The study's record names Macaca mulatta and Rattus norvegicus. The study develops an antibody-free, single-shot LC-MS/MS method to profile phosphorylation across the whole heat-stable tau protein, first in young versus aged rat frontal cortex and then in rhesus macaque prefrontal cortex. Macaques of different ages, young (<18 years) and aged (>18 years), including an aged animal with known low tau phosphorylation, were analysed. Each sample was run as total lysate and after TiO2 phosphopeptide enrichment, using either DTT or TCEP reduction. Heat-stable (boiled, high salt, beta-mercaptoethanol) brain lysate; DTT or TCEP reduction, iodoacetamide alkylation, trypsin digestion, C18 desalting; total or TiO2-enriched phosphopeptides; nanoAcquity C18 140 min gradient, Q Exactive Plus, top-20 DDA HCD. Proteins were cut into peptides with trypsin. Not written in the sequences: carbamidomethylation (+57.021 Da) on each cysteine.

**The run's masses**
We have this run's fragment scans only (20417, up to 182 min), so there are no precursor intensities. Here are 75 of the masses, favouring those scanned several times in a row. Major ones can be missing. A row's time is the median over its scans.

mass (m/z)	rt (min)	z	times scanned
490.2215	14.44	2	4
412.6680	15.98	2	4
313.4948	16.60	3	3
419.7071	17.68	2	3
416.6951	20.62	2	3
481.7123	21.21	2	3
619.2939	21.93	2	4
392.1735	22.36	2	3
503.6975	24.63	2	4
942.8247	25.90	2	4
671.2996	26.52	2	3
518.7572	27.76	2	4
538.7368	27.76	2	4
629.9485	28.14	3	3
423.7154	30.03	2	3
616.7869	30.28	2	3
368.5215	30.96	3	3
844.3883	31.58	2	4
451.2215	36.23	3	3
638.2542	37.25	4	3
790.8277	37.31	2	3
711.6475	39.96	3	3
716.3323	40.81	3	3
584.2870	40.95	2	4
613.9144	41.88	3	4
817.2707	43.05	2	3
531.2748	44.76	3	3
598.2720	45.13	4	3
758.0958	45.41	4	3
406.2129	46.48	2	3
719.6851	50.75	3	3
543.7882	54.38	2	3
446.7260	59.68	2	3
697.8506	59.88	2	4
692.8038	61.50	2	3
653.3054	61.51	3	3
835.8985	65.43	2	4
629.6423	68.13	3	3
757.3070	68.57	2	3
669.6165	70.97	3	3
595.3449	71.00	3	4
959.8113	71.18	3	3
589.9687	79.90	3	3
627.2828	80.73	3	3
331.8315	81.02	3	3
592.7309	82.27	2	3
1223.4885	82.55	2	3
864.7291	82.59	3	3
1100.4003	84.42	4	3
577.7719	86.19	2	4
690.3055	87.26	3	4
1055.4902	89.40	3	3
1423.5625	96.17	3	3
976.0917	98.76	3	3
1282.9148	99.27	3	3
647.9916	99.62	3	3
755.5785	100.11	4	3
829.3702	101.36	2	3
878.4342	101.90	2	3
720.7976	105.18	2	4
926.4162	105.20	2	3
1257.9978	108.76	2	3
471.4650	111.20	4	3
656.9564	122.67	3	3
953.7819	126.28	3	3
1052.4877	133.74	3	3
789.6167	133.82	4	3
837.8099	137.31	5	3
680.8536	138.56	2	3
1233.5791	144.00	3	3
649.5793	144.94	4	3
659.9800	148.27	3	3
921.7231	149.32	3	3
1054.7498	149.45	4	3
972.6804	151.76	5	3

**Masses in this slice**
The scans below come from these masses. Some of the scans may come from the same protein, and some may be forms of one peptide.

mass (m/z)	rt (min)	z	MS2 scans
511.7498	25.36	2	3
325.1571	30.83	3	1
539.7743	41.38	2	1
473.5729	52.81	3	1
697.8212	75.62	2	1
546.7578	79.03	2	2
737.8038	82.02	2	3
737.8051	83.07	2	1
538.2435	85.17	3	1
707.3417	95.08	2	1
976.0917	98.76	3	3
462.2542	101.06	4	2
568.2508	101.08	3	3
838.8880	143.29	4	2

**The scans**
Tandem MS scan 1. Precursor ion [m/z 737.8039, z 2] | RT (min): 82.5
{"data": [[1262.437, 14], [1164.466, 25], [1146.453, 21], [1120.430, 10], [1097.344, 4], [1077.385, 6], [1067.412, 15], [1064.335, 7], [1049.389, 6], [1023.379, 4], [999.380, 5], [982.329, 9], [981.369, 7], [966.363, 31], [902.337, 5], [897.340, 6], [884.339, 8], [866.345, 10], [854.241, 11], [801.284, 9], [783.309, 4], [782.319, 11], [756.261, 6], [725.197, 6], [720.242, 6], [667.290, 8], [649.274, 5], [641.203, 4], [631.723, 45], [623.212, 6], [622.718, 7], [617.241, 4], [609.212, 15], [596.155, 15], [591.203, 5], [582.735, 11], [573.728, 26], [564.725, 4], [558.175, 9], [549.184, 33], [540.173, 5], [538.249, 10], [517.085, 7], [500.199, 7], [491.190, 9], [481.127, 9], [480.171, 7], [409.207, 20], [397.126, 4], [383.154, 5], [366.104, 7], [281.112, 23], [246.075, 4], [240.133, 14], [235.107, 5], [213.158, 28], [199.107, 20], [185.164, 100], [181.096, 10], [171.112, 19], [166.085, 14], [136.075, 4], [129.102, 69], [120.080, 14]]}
Identified fragments: y_1 +F = 166.085 | y_2 +D = 281.112 | y_3 +K = 409.207 | y_4 +E = 538.249 | y_5 +E = 667.290 | y_6 +D = 782.319 | y_7 +D = 897.340 | y_8 +S[Phospho] = 1064.335 | y_10 +PT = 1262.437 | y_10(2+) = 631.723 | b_2 +VL = 213.158 | y_5-H2O = 649.274 | y_8-H3PO4 = 966.363 | y_9-H3PO4 = 1067.412 | y_10-H3PO4 = 1164.466 | y_10-H3PO4(2+) = 582.735 | y_10-H2O(2+) = 622.718 | y_10-NH3(2+) = 623.212 | a_2 = 185.164 | internal PT-CO = 171.112 | internal PT-H2O = 181.096 | internal PT = 199.107 | internal PTS[Phospho] = 366.104 | internal PTS[Phospho]D = 481.127 | internal PTS[Phospho]DD = 596.155 | internal PTS[Phospho]DDE = 725.197 | imm F = 120.080
Peptide: VLPTS[Phospho]DDEEKDF (98%)
Source protein: SRA stem-loop-interacting RNA-binding protein, mitochondrial (SLIRP, G7MYX2)

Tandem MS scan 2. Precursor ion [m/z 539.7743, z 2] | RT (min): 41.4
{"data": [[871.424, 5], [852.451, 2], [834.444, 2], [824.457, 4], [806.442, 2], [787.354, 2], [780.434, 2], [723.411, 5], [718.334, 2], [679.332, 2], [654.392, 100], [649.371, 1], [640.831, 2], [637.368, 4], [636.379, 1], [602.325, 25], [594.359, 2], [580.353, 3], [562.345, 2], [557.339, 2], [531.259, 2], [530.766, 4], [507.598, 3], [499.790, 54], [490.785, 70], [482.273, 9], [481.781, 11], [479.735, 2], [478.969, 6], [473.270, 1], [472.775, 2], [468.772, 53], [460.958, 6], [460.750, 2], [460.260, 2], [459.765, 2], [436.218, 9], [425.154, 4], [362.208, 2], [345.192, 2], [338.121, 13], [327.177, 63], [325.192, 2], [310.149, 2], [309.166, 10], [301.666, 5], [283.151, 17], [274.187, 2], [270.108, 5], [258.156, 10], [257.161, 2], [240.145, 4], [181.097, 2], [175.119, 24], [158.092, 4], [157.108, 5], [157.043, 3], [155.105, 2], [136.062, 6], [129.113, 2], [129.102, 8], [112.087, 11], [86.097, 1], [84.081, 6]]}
Identified fragments: y_1 +R = 175.119 | y_2 +V = 274.187 | y_5 +PVS = 557.339 | y_6 +P = 654.392 | b_2 +RT = 258.156 | b_3 +S[Phospho] = 425.154 | b_6 +PPV = 718.334 | y_1-H2O = 157.108 | y_1-NH3 = 158.092 | y_2-NH3 = 257.161 | y_6-H2O = 636.379 | y_6-NH3 = 637.368 | y_7-H3PO4 = 723.411 | y_7-H3PO4(2+) = 362.208 | y_8-H3PO4 = 824.457 | b_2-H2O = 240.145 | b_3-H3PO4 = 327.177 | b_7-H2O = 787.354 | a_1 = 129.113 | precursor-H3PO4(2+) = 490.785 | precursor-H2O(2+) = 530.766 | precursor-NH3(2+) = 531.259 | imm R-NH3 = 112.087
Peptide: RTS[Phospho]PPVSVR (99%)
Source protein: Syntaphilin (EGK_02574, G7N2Q8)

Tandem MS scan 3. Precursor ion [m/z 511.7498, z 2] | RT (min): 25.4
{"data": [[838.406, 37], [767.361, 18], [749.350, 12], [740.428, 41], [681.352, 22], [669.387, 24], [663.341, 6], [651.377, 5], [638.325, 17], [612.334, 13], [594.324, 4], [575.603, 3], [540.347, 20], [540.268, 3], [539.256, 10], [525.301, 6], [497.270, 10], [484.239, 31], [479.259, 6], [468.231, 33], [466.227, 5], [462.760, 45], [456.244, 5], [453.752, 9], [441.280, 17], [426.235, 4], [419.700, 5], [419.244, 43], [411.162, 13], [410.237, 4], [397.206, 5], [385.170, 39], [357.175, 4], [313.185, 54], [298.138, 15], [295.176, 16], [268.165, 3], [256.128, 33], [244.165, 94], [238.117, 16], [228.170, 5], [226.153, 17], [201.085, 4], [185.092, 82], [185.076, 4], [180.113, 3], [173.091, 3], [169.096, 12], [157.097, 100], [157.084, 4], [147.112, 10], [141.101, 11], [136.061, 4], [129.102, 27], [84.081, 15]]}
Identified fragments: y_1 +K = 147.112 | y_2 +P = 244.165 | y_3 +S[Phospho] = 411.162 | y_4 +K = 539.256 | y_5 +V = 638.325 | y_6 +E = 767.361 | y_7 +A = 838.406 | y_8(2+) +P = 468.231 | b_2 +SP = 185.092 | b_3 +A = 256.128 | b_4 +E = 385.170 | b_5 +V = 484.239 | b_6 +K = 612.334 | y_1-H2O = 129.102 | y_2-H2O = 226.153 | y_3-H3PO4 = 313.185 | y_4-H3PO4 = 441.280 | y_5-H3PO4 = 540.347 | y_6-H3PO4 = 669.387 | y_6-H2O = 749.350 | y_7-H3PO4 = 740.428 | y_8-H3PO4(2+) = 419.244 | b_3-H2O = 238.117 | b_5-H2O = 466.227 | b_6-H2O = 594.324 | b_7-H3PO4 = 681.352 | a_2 = 157.097 | a_4 = 357.175 | a_5 = 456.244 | precursor-H3PO4(2+) = 462.760 | internal PA-CO = 141.101 | internal PA = 169.096 | internal AE-CO = 173.091 | internal AE = 201.085 | internal VK = 228.170 | internal PAE = 298.138 | internal PAEV = 397.206 | internal PAEVK = 525.301 | imm K-NH3 = 84.081
Peptide: SPAEVKS[Phospho]PK (75%)

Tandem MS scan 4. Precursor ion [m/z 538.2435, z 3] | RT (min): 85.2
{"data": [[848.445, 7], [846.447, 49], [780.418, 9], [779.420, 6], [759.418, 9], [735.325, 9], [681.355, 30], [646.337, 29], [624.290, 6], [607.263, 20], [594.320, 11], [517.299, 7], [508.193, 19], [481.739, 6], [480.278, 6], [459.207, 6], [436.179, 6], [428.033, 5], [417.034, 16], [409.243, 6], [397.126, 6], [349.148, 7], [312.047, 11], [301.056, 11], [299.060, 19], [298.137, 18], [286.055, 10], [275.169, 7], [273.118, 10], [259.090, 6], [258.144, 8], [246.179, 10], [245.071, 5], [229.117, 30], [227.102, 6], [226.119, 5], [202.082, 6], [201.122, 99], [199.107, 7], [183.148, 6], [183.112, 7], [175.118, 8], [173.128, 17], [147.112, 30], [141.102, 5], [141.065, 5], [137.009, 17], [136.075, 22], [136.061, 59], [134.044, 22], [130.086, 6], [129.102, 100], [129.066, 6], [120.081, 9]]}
Identified fragments: y_1 +K = 147.112 | y_2 +V = 246.179 | y_3 +Y = 409.243 | y_4 +A = 480.278 | y_5 +N = 594.320 | y_6 +S = 681.355 | y_7 +V = 780.418 | y_1-H2O = 129.102 | y_1-NH3 = 130.086 | b_4-H3PO4 = 508.193 | b_5-H3PO4 = 607.263 | internal SNA = 273.118 | internal NAY = 349.148 | internal SNAY = 436.179 | imm Y = 136.075
Peptide: S[Phospho]WHDVQVSNAYVK (99%)
Source protein: Tumor protein D54 (EGK_02172, A0A8J8XTN6)

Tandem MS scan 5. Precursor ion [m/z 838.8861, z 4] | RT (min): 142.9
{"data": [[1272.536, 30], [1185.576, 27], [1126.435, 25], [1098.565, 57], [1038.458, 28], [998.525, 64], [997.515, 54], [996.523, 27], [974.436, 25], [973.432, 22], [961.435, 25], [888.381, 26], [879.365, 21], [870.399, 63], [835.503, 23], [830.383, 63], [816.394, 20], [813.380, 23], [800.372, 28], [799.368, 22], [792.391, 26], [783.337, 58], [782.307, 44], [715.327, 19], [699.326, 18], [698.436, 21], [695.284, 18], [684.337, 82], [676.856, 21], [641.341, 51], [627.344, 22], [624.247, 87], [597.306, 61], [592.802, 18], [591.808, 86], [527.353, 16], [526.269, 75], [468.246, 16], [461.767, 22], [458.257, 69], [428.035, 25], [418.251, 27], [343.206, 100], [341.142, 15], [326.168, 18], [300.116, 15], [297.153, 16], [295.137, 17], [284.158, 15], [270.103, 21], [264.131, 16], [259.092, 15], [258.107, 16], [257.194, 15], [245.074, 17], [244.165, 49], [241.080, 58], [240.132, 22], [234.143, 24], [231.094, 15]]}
Identified fragments: y_3 +PAR = 343.206 | y_6 +GGS[Phospho] = 624.247 | y_7 +A = 695.284 | y_8 +S = 782.307 | y_12 = 1126.435 | y_18(2+) = 879.365 | b_6 = 698.436 | b_7 +H = 835.503 | b_7(2+) = 418.251 | b_8(2+) +S = 461.767 | b_10(2+) +ME = 591.808 | b_11(2+) +V = 641.341 | b_12(2+) +A = 676.856 | y_6-H3PO4 = 526.269 | y_7-H3PO4 = 597.306 | y_8-H3PO4 = 684.337 | y_9-H3PO4 = 813.380 | y_10-H3PO4 = 870.399 | y_14-H3PO4 = 1272.536 | y_18-H3PO4(2+) = 830.383 | internal ET = 231.094 | internal ED = 245.074
Peptide: KLETLLHSMEVAQN[Deamidated]GMAKEDGTGESAGGS[Phospho]PAR (65%); else KLETLLHSMEVAQNGMAKEDGTGESAGGS[Phospho]PAR with an M+1 precursor (25%)
The extra dalton could be deamidation or an isotope peak.
Source protein: Syntaphilin (EGK_02574, G7N2Q8)

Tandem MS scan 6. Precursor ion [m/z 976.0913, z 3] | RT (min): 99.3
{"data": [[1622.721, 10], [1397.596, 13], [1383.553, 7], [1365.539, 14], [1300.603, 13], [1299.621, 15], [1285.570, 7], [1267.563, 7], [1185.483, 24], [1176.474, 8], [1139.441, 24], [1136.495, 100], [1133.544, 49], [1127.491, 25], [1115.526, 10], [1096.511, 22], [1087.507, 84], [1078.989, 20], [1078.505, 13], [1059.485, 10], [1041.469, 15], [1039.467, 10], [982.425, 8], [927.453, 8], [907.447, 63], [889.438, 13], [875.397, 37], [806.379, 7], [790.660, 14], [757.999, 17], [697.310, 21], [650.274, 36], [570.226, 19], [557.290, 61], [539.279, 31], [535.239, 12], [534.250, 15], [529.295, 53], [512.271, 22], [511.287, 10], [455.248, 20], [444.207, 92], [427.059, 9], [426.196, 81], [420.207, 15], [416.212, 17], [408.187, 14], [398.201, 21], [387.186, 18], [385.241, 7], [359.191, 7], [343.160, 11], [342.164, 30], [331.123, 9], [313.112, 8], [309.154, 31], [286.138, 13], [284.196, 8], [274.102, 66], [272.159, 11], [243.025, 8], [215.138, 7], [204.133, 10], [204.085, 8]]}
Identified fragments: y_2 +GK = 204.133 | y_4 +SE = 420.207 | y_5 +N = 534.250 | y_6 +Y = 697.310 | y_8 +PI = 907.447 | y_10 +PE = 1133.544 | y_12 +PS[Phospho] = 1397.596 | y_20(2+) = 1185.483 | b_3 +TGD = 274.102 | b_4 +L = 387.186 | b_5 +G = 444.207 | b_6 +I = 557.290 | y_8-H2O = 889.438 | y_10-H2O = 1115.526 | y_12-H3PO4 = 1299.621 | y_14-H3PO4 = 1622.721 | y_17-H3PO4(2+) = 982.425 | y_20-H3PO4(2+) = 1136.495 | y_20-H2O(2+) = 1176.474 | b_5-H2O = 426.196 | b_6-H2O = 539.279 | a_4 = 359.191 | a_5 = 416.212 | a_6 = 529.295 | internal LGI = 284.196 | internal GDL = 286.138 | internal PPN = 309.154 | internal NSE-H2O = 313.112 | internal NSE = 331.123 | internal GDLG = 343.160 | internal PPNPED = 650.274
Peptide: TGDLGIPPNPEDRS[Phospho]PS[Phospho]PEPIYNSEGK (99%)
Source protein: Splicing factor 1 (SF1, H9EPF7)

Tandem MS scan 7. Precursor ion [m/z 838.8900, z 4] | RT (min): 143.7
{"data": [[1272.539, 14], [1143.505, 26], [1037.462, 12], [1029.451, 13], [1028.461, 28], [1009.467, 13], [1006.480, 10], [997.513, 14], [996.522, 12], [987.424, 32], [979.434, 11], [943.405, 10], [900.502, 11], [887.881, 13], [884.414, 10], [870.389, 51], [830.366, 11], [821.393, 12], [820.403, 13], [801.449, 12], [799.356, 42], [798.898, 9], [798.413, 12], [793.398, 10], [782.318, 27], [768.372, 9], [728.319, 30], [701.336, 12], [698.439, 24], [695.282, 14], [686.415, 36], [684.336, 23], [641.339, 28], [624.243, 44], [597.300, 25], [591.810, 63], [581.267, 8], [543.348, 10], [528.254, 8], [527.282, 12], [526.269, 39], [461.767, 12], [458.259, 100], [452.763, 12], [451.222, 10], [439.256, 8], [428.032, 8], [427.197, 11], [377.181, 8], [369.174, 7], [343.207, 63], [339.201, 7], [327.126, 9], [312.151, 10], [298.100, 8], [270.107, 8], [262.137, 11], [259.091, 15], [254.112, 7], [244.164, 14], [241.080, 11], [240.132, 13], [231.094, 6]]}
Identified fragments: y_3 +PAR = 343.207 | y_6 +GGS[Phospho] = 624.243 | y_7 +A = 695.282 | y_8 +S = 782.318 | b_6 = 698.439 | b_8(2+) +HS = 461.767 | b_9(2+) +M = 527.282 | b_10(2+) +E = 591.810 | b_11(2+) +V = 641.339 | b_14(2+) +AQN[Deamidated] = 798.413 | y_6-H3PO4 = 526.269 | y_7-H3PO4 = 597.300 | y_8-H3PO4 = 684.336 | y_10-H3PO4 = 870.389 | y_12-H3PO4 = 1028.461 | y_13-H3PO4 = 1143.505 | y_14-H3PO4 = 1272.539 | y_18-H3PO4(2+) = 830.366 | y_19-H3PO4(2+) = 887.881 | y_21-H3PO4(2+) = 987.424 | b_8-H2O(2+) = 452.763 | internal ET = 231.094
Peptide: KLETLLHSMEVAQN[Deamidated]GMAKEDGTGESAGGS[Phospho]PAR (85%)
Source protein: Syntaphilin (EGK_02574, G7N2Q8)

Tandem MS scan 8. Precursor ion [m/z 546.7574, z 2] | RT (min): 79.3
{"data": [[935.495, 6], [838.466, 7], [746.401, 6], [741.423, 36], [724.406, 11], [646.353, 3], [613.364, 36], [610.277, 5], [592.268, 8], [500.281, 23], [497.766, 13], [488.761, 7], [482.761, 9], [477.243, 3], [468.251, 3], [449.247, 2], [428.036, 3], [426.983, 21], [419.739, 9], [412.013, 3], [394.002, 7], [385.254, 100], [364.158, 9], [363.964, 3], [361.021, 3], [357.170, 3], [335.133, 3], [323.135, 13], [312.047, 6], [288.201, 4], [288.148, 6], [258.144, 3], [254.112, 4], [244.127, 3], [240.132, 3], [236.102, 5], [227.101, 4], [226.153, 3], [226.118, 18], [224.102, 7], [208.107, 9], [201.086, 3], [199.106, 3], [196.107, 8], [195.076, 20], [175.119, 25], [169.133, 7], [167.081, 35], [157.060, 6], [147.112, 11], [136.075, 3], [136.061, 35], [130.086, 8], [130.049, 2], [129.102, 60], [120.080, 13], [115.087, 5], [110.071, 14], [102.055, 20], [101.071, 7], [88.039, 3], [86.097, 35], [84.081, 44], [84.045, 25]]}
Identified fragments: y_1 +R = 175.119 | y_2 +L = 288.201 | y_3 +P = 385.254 | y_4 +D = 500.281 | y_5 +L = 613.364 | y_6 +Q = 741.423 | y_7 +P = 838.466 | y_7(2+) = 419.739 | b_2-H3PO4 = 157.060 | b_3-H3PO4 = 254.112 | b_6-H3PO4 = 610.277 | precursor-H3PO4(2+) = 497.766 | imm Q-NH3 = 84.045 | imm L/I = 86.097 | imm D = 88.039 | imm Q = 101.071
Peptide: SS[Phospho]PQLDPLR (75%); else S[Phospho]SPQLDPLR (25%)
The doubt is over which residue is modified.
Source protein: LSM14A mRNA processing body assembly factor (LSM14A, A0A1D5R7S2)

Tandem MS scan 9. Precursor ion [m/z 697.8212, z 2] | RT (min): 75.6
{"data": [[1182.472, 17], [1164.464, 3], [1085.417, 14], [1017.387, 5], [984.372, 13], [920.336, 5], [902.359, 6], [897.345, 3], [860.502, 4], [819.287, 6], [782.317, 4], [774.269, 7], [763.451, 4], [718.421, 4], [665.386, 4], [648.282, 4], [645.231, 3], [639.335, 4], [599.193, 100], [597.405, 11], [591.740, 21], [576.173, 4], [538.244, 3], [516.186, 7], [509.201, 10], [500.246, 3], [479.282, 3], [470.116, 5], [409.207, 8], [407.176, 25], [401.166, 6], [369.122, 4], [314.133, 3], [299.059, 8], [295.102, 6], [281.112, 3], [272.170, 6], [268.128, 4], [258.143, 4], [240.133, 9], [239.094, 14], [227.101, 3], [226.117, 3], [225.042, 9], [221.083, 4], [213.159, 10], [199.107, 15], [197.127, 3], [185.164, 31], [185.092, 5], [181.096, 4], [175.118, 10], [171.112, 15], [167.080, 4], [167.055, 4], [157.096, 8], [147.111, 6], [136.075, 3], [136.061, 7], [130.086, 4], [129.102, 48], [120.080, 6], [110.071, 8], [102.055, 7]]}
Against scan 1, this peptide measures about 79.97 Da lighter. Shared peaks include scan 1's b_2, y_2, y_3, y_4, y_6 and y_7. Shifted by that mass, divided by the ion's charge: that scan's y_8 to 984.372, y_10 to 1182.472, y_10(2+) to 591.740.
Identified fragments: y_2 +DF = 281.112 | y_3 +K = 409.207 | y_4 +E = 538.244 | y_6 +DE = 782.317 | y_7 +D = 897.345 | y_8 +S = 984.372 | y_9 +T = 1085.417 | y_10 +P = 1182.472 | y_10(2+) = 591.740 | y_11(2+) +L = 648.282 | b_2 +VL = 213.159 | y_10-H2O = 1164.464 | a_2 = 185.164 | internal PTSD = 401.166 | internal PTSDDE = 645.231 | imm E = 102.055 | imm F = 120.080
Peptide: VLPTSDDEEKDF (99%)
Source protein: SRA stem-loop-interacting RNA-binding protein, mitochondrial (SLIRP, G7MYX2)

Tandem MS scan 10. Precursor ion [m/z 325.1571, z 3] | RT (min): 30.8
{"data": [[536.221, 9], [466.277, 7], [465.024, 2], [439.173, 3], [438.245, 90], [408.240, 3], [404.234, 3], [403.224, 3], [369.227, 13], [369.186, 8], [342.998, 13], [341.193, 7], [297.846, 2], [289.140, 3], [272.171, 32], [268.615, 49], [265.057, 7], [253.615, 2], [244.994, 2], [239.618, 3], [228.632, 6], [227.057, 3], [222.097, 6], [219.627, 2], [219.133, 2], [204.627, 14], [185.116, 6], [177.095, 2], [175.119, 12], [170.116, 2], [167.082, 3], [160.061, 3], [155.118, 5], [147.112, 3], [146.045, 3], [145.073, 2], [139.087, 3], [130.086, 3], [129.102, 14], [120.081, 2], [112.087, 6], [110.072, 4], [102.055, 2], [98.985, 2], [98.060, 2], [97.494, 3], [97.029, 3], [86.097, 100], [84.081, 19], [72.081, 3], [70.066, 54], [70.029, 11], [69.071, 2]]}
Identified fragments: y_1 +R = 175.119 | y_2 +P = 272.171 | y_3 +P = 369.227 | y_3(2+) = 185.116 | y_4 +S[Phospho] = 536.221 | y_4(2+) = 268.615 | y_4-H3PO4 = 438.245 | y_4-H3PO4(2+) = 219.627 | internal S[Phospho]P = 265.057 | imm P = 70.066 | imm V = 72.081 | imm R-NH3 = 112.087
Peptide: GPPSVS[Phospho]PPR (55%)

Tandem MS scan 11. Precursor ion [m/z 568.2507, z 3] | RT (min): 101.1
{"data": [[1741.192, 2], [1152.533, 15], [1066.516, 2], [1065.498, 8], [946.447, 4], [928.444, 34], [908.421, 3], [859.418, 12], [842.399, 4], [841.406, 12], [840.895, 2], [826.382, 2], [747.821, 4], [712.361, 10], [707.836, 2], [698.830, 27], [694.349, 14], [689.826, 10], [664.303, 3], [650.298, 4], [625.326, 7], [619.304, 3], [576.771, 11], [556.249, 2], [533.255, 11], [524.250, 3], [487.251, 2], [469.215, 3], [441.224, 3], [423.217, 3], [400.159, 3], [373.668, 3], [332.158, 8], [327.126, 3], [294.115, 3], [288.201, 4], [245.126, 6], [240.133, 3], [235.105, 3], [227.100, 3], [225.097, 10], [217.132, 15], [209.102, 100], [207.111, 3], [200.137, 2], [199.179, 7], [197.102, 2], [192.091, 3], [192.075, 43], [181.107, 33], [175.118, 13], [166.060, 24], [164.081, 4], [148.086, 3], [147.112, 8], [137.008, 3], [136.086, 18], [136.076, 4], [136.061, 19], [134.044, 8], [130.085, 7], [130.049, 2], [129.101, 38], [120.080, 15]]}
Identified fragments: y_1 +R = 175.118 | y_2 +I = 288.201 | y_5 +SYS = 625.326 | y_6 +S = 712.361 | y_7 +F = 859.418 | y_12(2+) = 747.821 | b_2 +AH = 209.102 | y_6-H2O = 694.349 | y_7-H2O = 841.406 | y_7-NH3 = 842.399 | y_8-H3PO4 = 928.444 | y_9-H3PO4 = 1065.498 | y_9-H3PO4(2+) = 533.255 | y_10-H3PO4 = 1152.533 | y_10-H3PO4(2+) = 576.771 | y_12-H3PO4(2+) = 698.830 | b_7-H3PO4(2+) = 373.668 | a_2 = 181.107 | internal SH-CO = 197.102 | internal FS-CO = 207.111 | internal PF-CO = 217.132 | internal SH = 225.097 | internal FS = 235.105 | internal PF = 245.126 | internal PFS = 332.158 | internal HPFS = 469.215 | imm F = 120.080 | imm Y = 136.076
Peptide: AHPFSHS[Phospho]FSSYSIR (98%)
Source protein: Tumor protein D54 (EGK_02172, A0A8J8XTN6)

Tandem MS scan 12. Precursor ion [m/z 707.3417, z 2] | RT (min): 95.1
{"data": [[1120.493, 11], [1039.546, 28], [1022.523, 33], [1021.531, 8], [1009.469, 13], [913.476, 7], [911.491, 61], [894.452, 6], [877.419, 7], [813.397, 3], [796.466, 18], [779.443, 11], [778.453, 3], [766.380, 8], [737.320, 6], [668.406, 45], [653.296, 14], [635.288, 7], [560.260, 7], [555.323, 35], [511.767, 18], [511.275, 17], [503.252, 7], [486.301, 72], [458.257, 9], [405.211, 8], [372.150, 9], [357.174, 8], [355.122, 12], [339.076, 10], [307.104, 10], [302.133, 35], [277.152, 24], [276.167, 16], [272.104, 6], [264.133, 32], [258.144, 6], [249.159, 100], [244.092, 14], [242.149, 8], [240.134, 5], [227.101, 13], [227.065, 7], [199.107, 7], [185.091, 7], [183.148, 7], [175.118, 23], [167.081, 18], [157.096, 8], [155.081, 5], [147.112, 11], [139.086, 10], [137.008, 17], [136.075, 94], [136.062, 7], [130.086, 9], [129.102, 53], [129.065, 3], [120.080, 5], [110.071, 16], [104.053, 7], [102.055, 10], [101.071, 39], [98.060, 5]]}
Identified fragments: y_1 +R = 175.118 | y_2 +T = 276.167 | y_4 +PL = 486.301 | y_5 +S[Phospho] = 653.296 | y_6 +L = 766.380 | y_7 +Q = 894.452 | y_8 +D = 1009.469 | b_2 +YL = 277.152 | b_3 +Q = 405.211 | y_5-H3PO4 = 555.323 | y_5-H2O = 635.288 | y_6-H3PO4 = 668.406 | y_7-H3PO4 = 796.466 | y_7-NH3 = 877.419 | y_8-H3PO4 = 911.491 | y_9-H3PO4 = 1039.546 | y_9-H2O(2+) = 560.260 | b_9-H2O = 1120.493 | a_2 = 249.159 | internal LQ = 242.149 | internal QD = 244.092 | internal LQD = 357.174 | internal QDQ = 372.150 | imm Q = 101.071 | imm Y = 136.075
Peptide: YLQDQLS[Phospho]PLTR (99%)
Source protein: TNFAIP3-interacting protein 1 (TNIP1, A0A1D5Q572)

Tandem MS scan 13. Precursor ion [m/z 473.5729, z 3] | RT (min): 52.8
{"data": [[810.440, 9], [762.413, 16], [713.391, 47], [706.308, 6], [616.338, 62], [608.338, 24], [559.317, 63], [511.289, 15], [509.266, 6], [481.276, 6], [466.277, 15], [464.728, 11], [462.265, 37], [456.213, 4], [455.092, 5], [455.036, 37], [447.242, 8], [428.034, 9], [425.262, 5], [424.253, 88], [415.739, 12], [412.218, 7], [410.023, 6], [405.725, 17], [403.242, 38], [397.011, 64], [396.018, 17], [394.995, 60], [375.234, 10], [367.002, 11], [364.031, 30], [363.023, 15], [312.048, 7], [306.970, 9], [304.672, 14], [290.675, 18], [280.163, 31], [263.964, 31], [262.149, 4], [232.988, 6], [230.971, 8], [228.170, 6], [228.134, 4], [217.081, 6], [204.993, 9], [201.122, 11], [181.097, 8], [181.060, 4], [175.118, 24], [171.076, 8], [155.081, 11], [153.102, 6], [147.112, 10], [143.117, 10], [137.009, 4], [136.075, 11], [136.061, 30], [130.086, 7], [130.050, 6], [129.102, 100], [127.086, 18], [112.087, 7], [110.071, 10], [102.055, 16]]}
Identified fragments: none
Peptide: no confident match

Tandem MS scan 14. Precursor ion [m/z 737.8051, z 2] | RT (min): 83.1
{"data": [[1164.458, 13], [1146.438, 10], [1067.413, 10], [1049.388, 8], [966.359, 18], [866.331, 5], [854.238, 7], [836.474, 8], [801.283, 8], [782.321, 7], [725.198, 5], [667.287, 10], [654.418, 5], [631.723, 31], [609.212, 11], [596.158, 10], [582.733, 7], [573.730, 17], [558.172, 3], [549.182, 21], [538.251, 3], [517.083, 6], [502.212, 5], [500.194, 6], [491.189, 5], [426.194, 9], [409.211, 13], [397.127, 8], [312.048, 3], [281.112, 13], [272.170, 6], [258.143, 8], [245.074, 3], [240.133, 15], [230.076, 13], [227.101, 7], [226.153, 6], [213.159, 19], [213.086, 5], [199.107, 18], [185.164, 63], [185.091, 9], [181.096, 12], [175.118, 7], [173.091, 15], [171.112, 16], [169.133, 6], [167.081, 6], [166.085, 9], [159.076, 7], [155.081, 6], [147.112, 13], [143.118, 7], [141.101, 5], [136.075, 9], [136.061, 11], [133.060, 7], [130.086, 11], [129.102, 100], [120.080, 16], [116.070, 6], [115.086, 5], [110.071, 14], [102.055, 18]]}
Same precursor as scan 1. Recurring here: that scan's b_2, y_1, y_2, y_3, y_4, y_5, y_6 and y_10(2+).
Identified fragments: y_1 +F = 166.085 | y_2 +D = 281.112 | y_3 +K = 409.211 | y_4 +E = 538.251 | y_5 +E = 667.287 | y_6 +D = 782.321 | y_10(2+) = 631.723 | b_2 +VL = 213.159 | y_8-H3PO4 = 966.359 | y_9-H3PO4 = 1067.413 | y_10-H3PO4 = 1164.458 | y_10-H3PO4(2+) = 582.733 | a_2 = 185.164 | internal DEEK = 502.212 | internal PTS[Phospho]DD = 596.158 | internal PTS[Phospho]DDE = 725.198 | imm E = 102.055 | imm F = 120.080
Peptide: VLPTS[Phospho]DDEEKDF (90%); else VLPT[Phospho]SDDEEKDF (10%)
The doubt is over which residue is modified.
Source protein: SRA stem-loop-interacting RNA-binding protein, mitochondrial (SLIRP, G7MYX2)

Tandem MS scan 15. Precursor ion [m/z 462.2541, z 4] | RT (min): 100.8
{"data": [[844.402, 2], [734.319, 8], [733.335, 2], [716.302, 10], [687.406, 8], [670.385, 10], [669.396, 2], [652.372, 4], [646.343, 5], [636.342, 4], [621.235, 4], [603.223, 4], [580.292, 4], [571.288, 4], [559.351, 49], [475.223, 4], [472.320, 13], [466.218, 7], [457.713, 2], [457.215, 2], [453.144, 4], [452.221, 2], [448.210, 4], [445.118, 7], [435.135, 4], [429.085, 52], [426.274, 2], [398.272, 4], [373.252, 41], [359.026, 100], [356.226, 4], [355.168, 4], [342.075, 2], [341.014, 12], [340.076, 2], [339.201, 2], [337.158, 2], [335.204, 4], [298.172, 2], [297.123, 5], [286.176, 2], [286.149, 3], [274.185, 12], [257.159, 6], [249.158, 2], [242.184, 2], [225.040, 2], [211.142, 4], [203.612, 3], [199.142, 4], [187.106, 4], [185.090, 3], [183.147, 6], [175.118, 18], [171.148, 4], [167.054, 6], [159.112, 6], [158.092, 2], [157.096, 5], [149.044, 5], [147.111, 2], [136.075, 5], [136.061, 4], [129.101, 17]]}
Identified fragments: y_1 +R = 175.118 | y_2 +V = 274.185 | y_3 +V = 373.252 | y_4 +V = 472.320 | y_5 +S = 559.351 | y_6 +Q = 687.406 | b_2 +ER = 286.149 | b_3 +S[Phospho] = 453.144 | b_5 +PA = 621.235 | b_6 +L = 734.319 | b_8(2+) +KS = 475.223 | b_10(2+) +PL = 580.292 | y_1-NH3 = 158.092 | y_2-NH3 = 257.159 | y_3-NH3 = 356.226 | y_6-H2O = 669.396 | y_6-NH3 = 670.385 | y_6-H2O(2+) = 335.204 | b_3-H3PO4 = 355.168 | b_3-H2O = 435.135 | b_4-H3PO4 = 452.221 | b_5-H2O = 603.223 | b_6-H3PO4 = 636.342 | b_6-H2O = 716.302 | b_7-H2O = 844.402 | b_8-H2O(2+) = 466.218 | b_10-H2O(2+) = 571.288 | internal SP-CO = 157.096 | internal SV-CO = 159.112 | internal VV-CO = 171.148 | internal PL-CO = 183.147 | internal SP = 185.090 | internal SV = 187.106 | internal VV = 199.142 | internal PL = 211.142 | internal LK = 242.184 | internal SVV = 286.176 | internal SPL = 298.172 | internal PLQ = 339.201
Peptide: ERS[Phospho]PALKSPLQSVVVR (99%)
Source protein: Thyroid hormone receptor-associated protein 3 (THRAP3, A0A5F8ADF5)

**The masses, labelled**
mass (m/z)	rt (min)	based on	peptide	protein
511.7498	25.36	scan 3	SPAEVKS[Phospho]PK (uncertain)	-
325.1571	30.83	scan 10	GPPSVS[Phospho]PPR (uncertain)	-
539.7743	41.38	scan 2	RTS[Phospho]PPVSVR	Syntaphilin (G7N2Q8)
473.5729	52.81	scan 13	unassigned	-
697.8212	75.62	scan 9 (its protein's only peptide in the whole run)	VLPTSDDEEKDF	SLIRP (rests on one peptide)
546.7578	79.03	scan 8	SS[Phospho]PQLDPLR (site uncertain)	LSM14A
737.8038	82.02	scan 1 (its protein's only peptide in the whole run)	VLPTS[Phospho]DDEEKDF	SLIRP (rests on one peptide)
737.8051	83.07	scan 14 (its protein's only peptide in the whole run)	VLPTS[Phospho]DDEEKDF (site uncertain)	SLIRP (rests on one peptide)
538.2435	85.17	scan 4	S[Phospho]WHDVQVSNAYVK	Tumor protein D54 (A0A8J8XTN6)
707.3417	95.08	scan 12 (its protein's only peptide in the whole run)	YLQDQLS[Phospho]PLTR	TNIP1 (rests on one peptide)
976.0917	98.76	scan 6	TGDLGIPPNPEDRS[Phospho]PS[Phospho]PEPIYNSEGK	SF1
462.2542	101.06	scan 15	ERS[Phospho]PALKSPLQSVVVR	THRAP3
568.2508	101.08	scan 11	AHPFSHS[Phospho]FSSYSIR	Tumor protein D54 (A0A8J8XTN6)
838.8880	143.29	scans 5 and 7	KLETLLHSMEVAQN[Deamidated]GMAKEDGTGESAGGS[Phospho]PAR	Syntaphilin (G7N2Q8)

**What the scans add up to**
- Scans 2, 5 and 7: 2 peptides of Syntaphilin (EGK_02574, G7N2Q8). These scans cover residues 62-70 and 220-251 of its 538 residues.
- Scans 4 and 11: 2 peptides of Tumor protein D54 (EGK_02172, A0A8J8XTN6). These scans cover residues 96-108 and 160-173 of its 229 residues.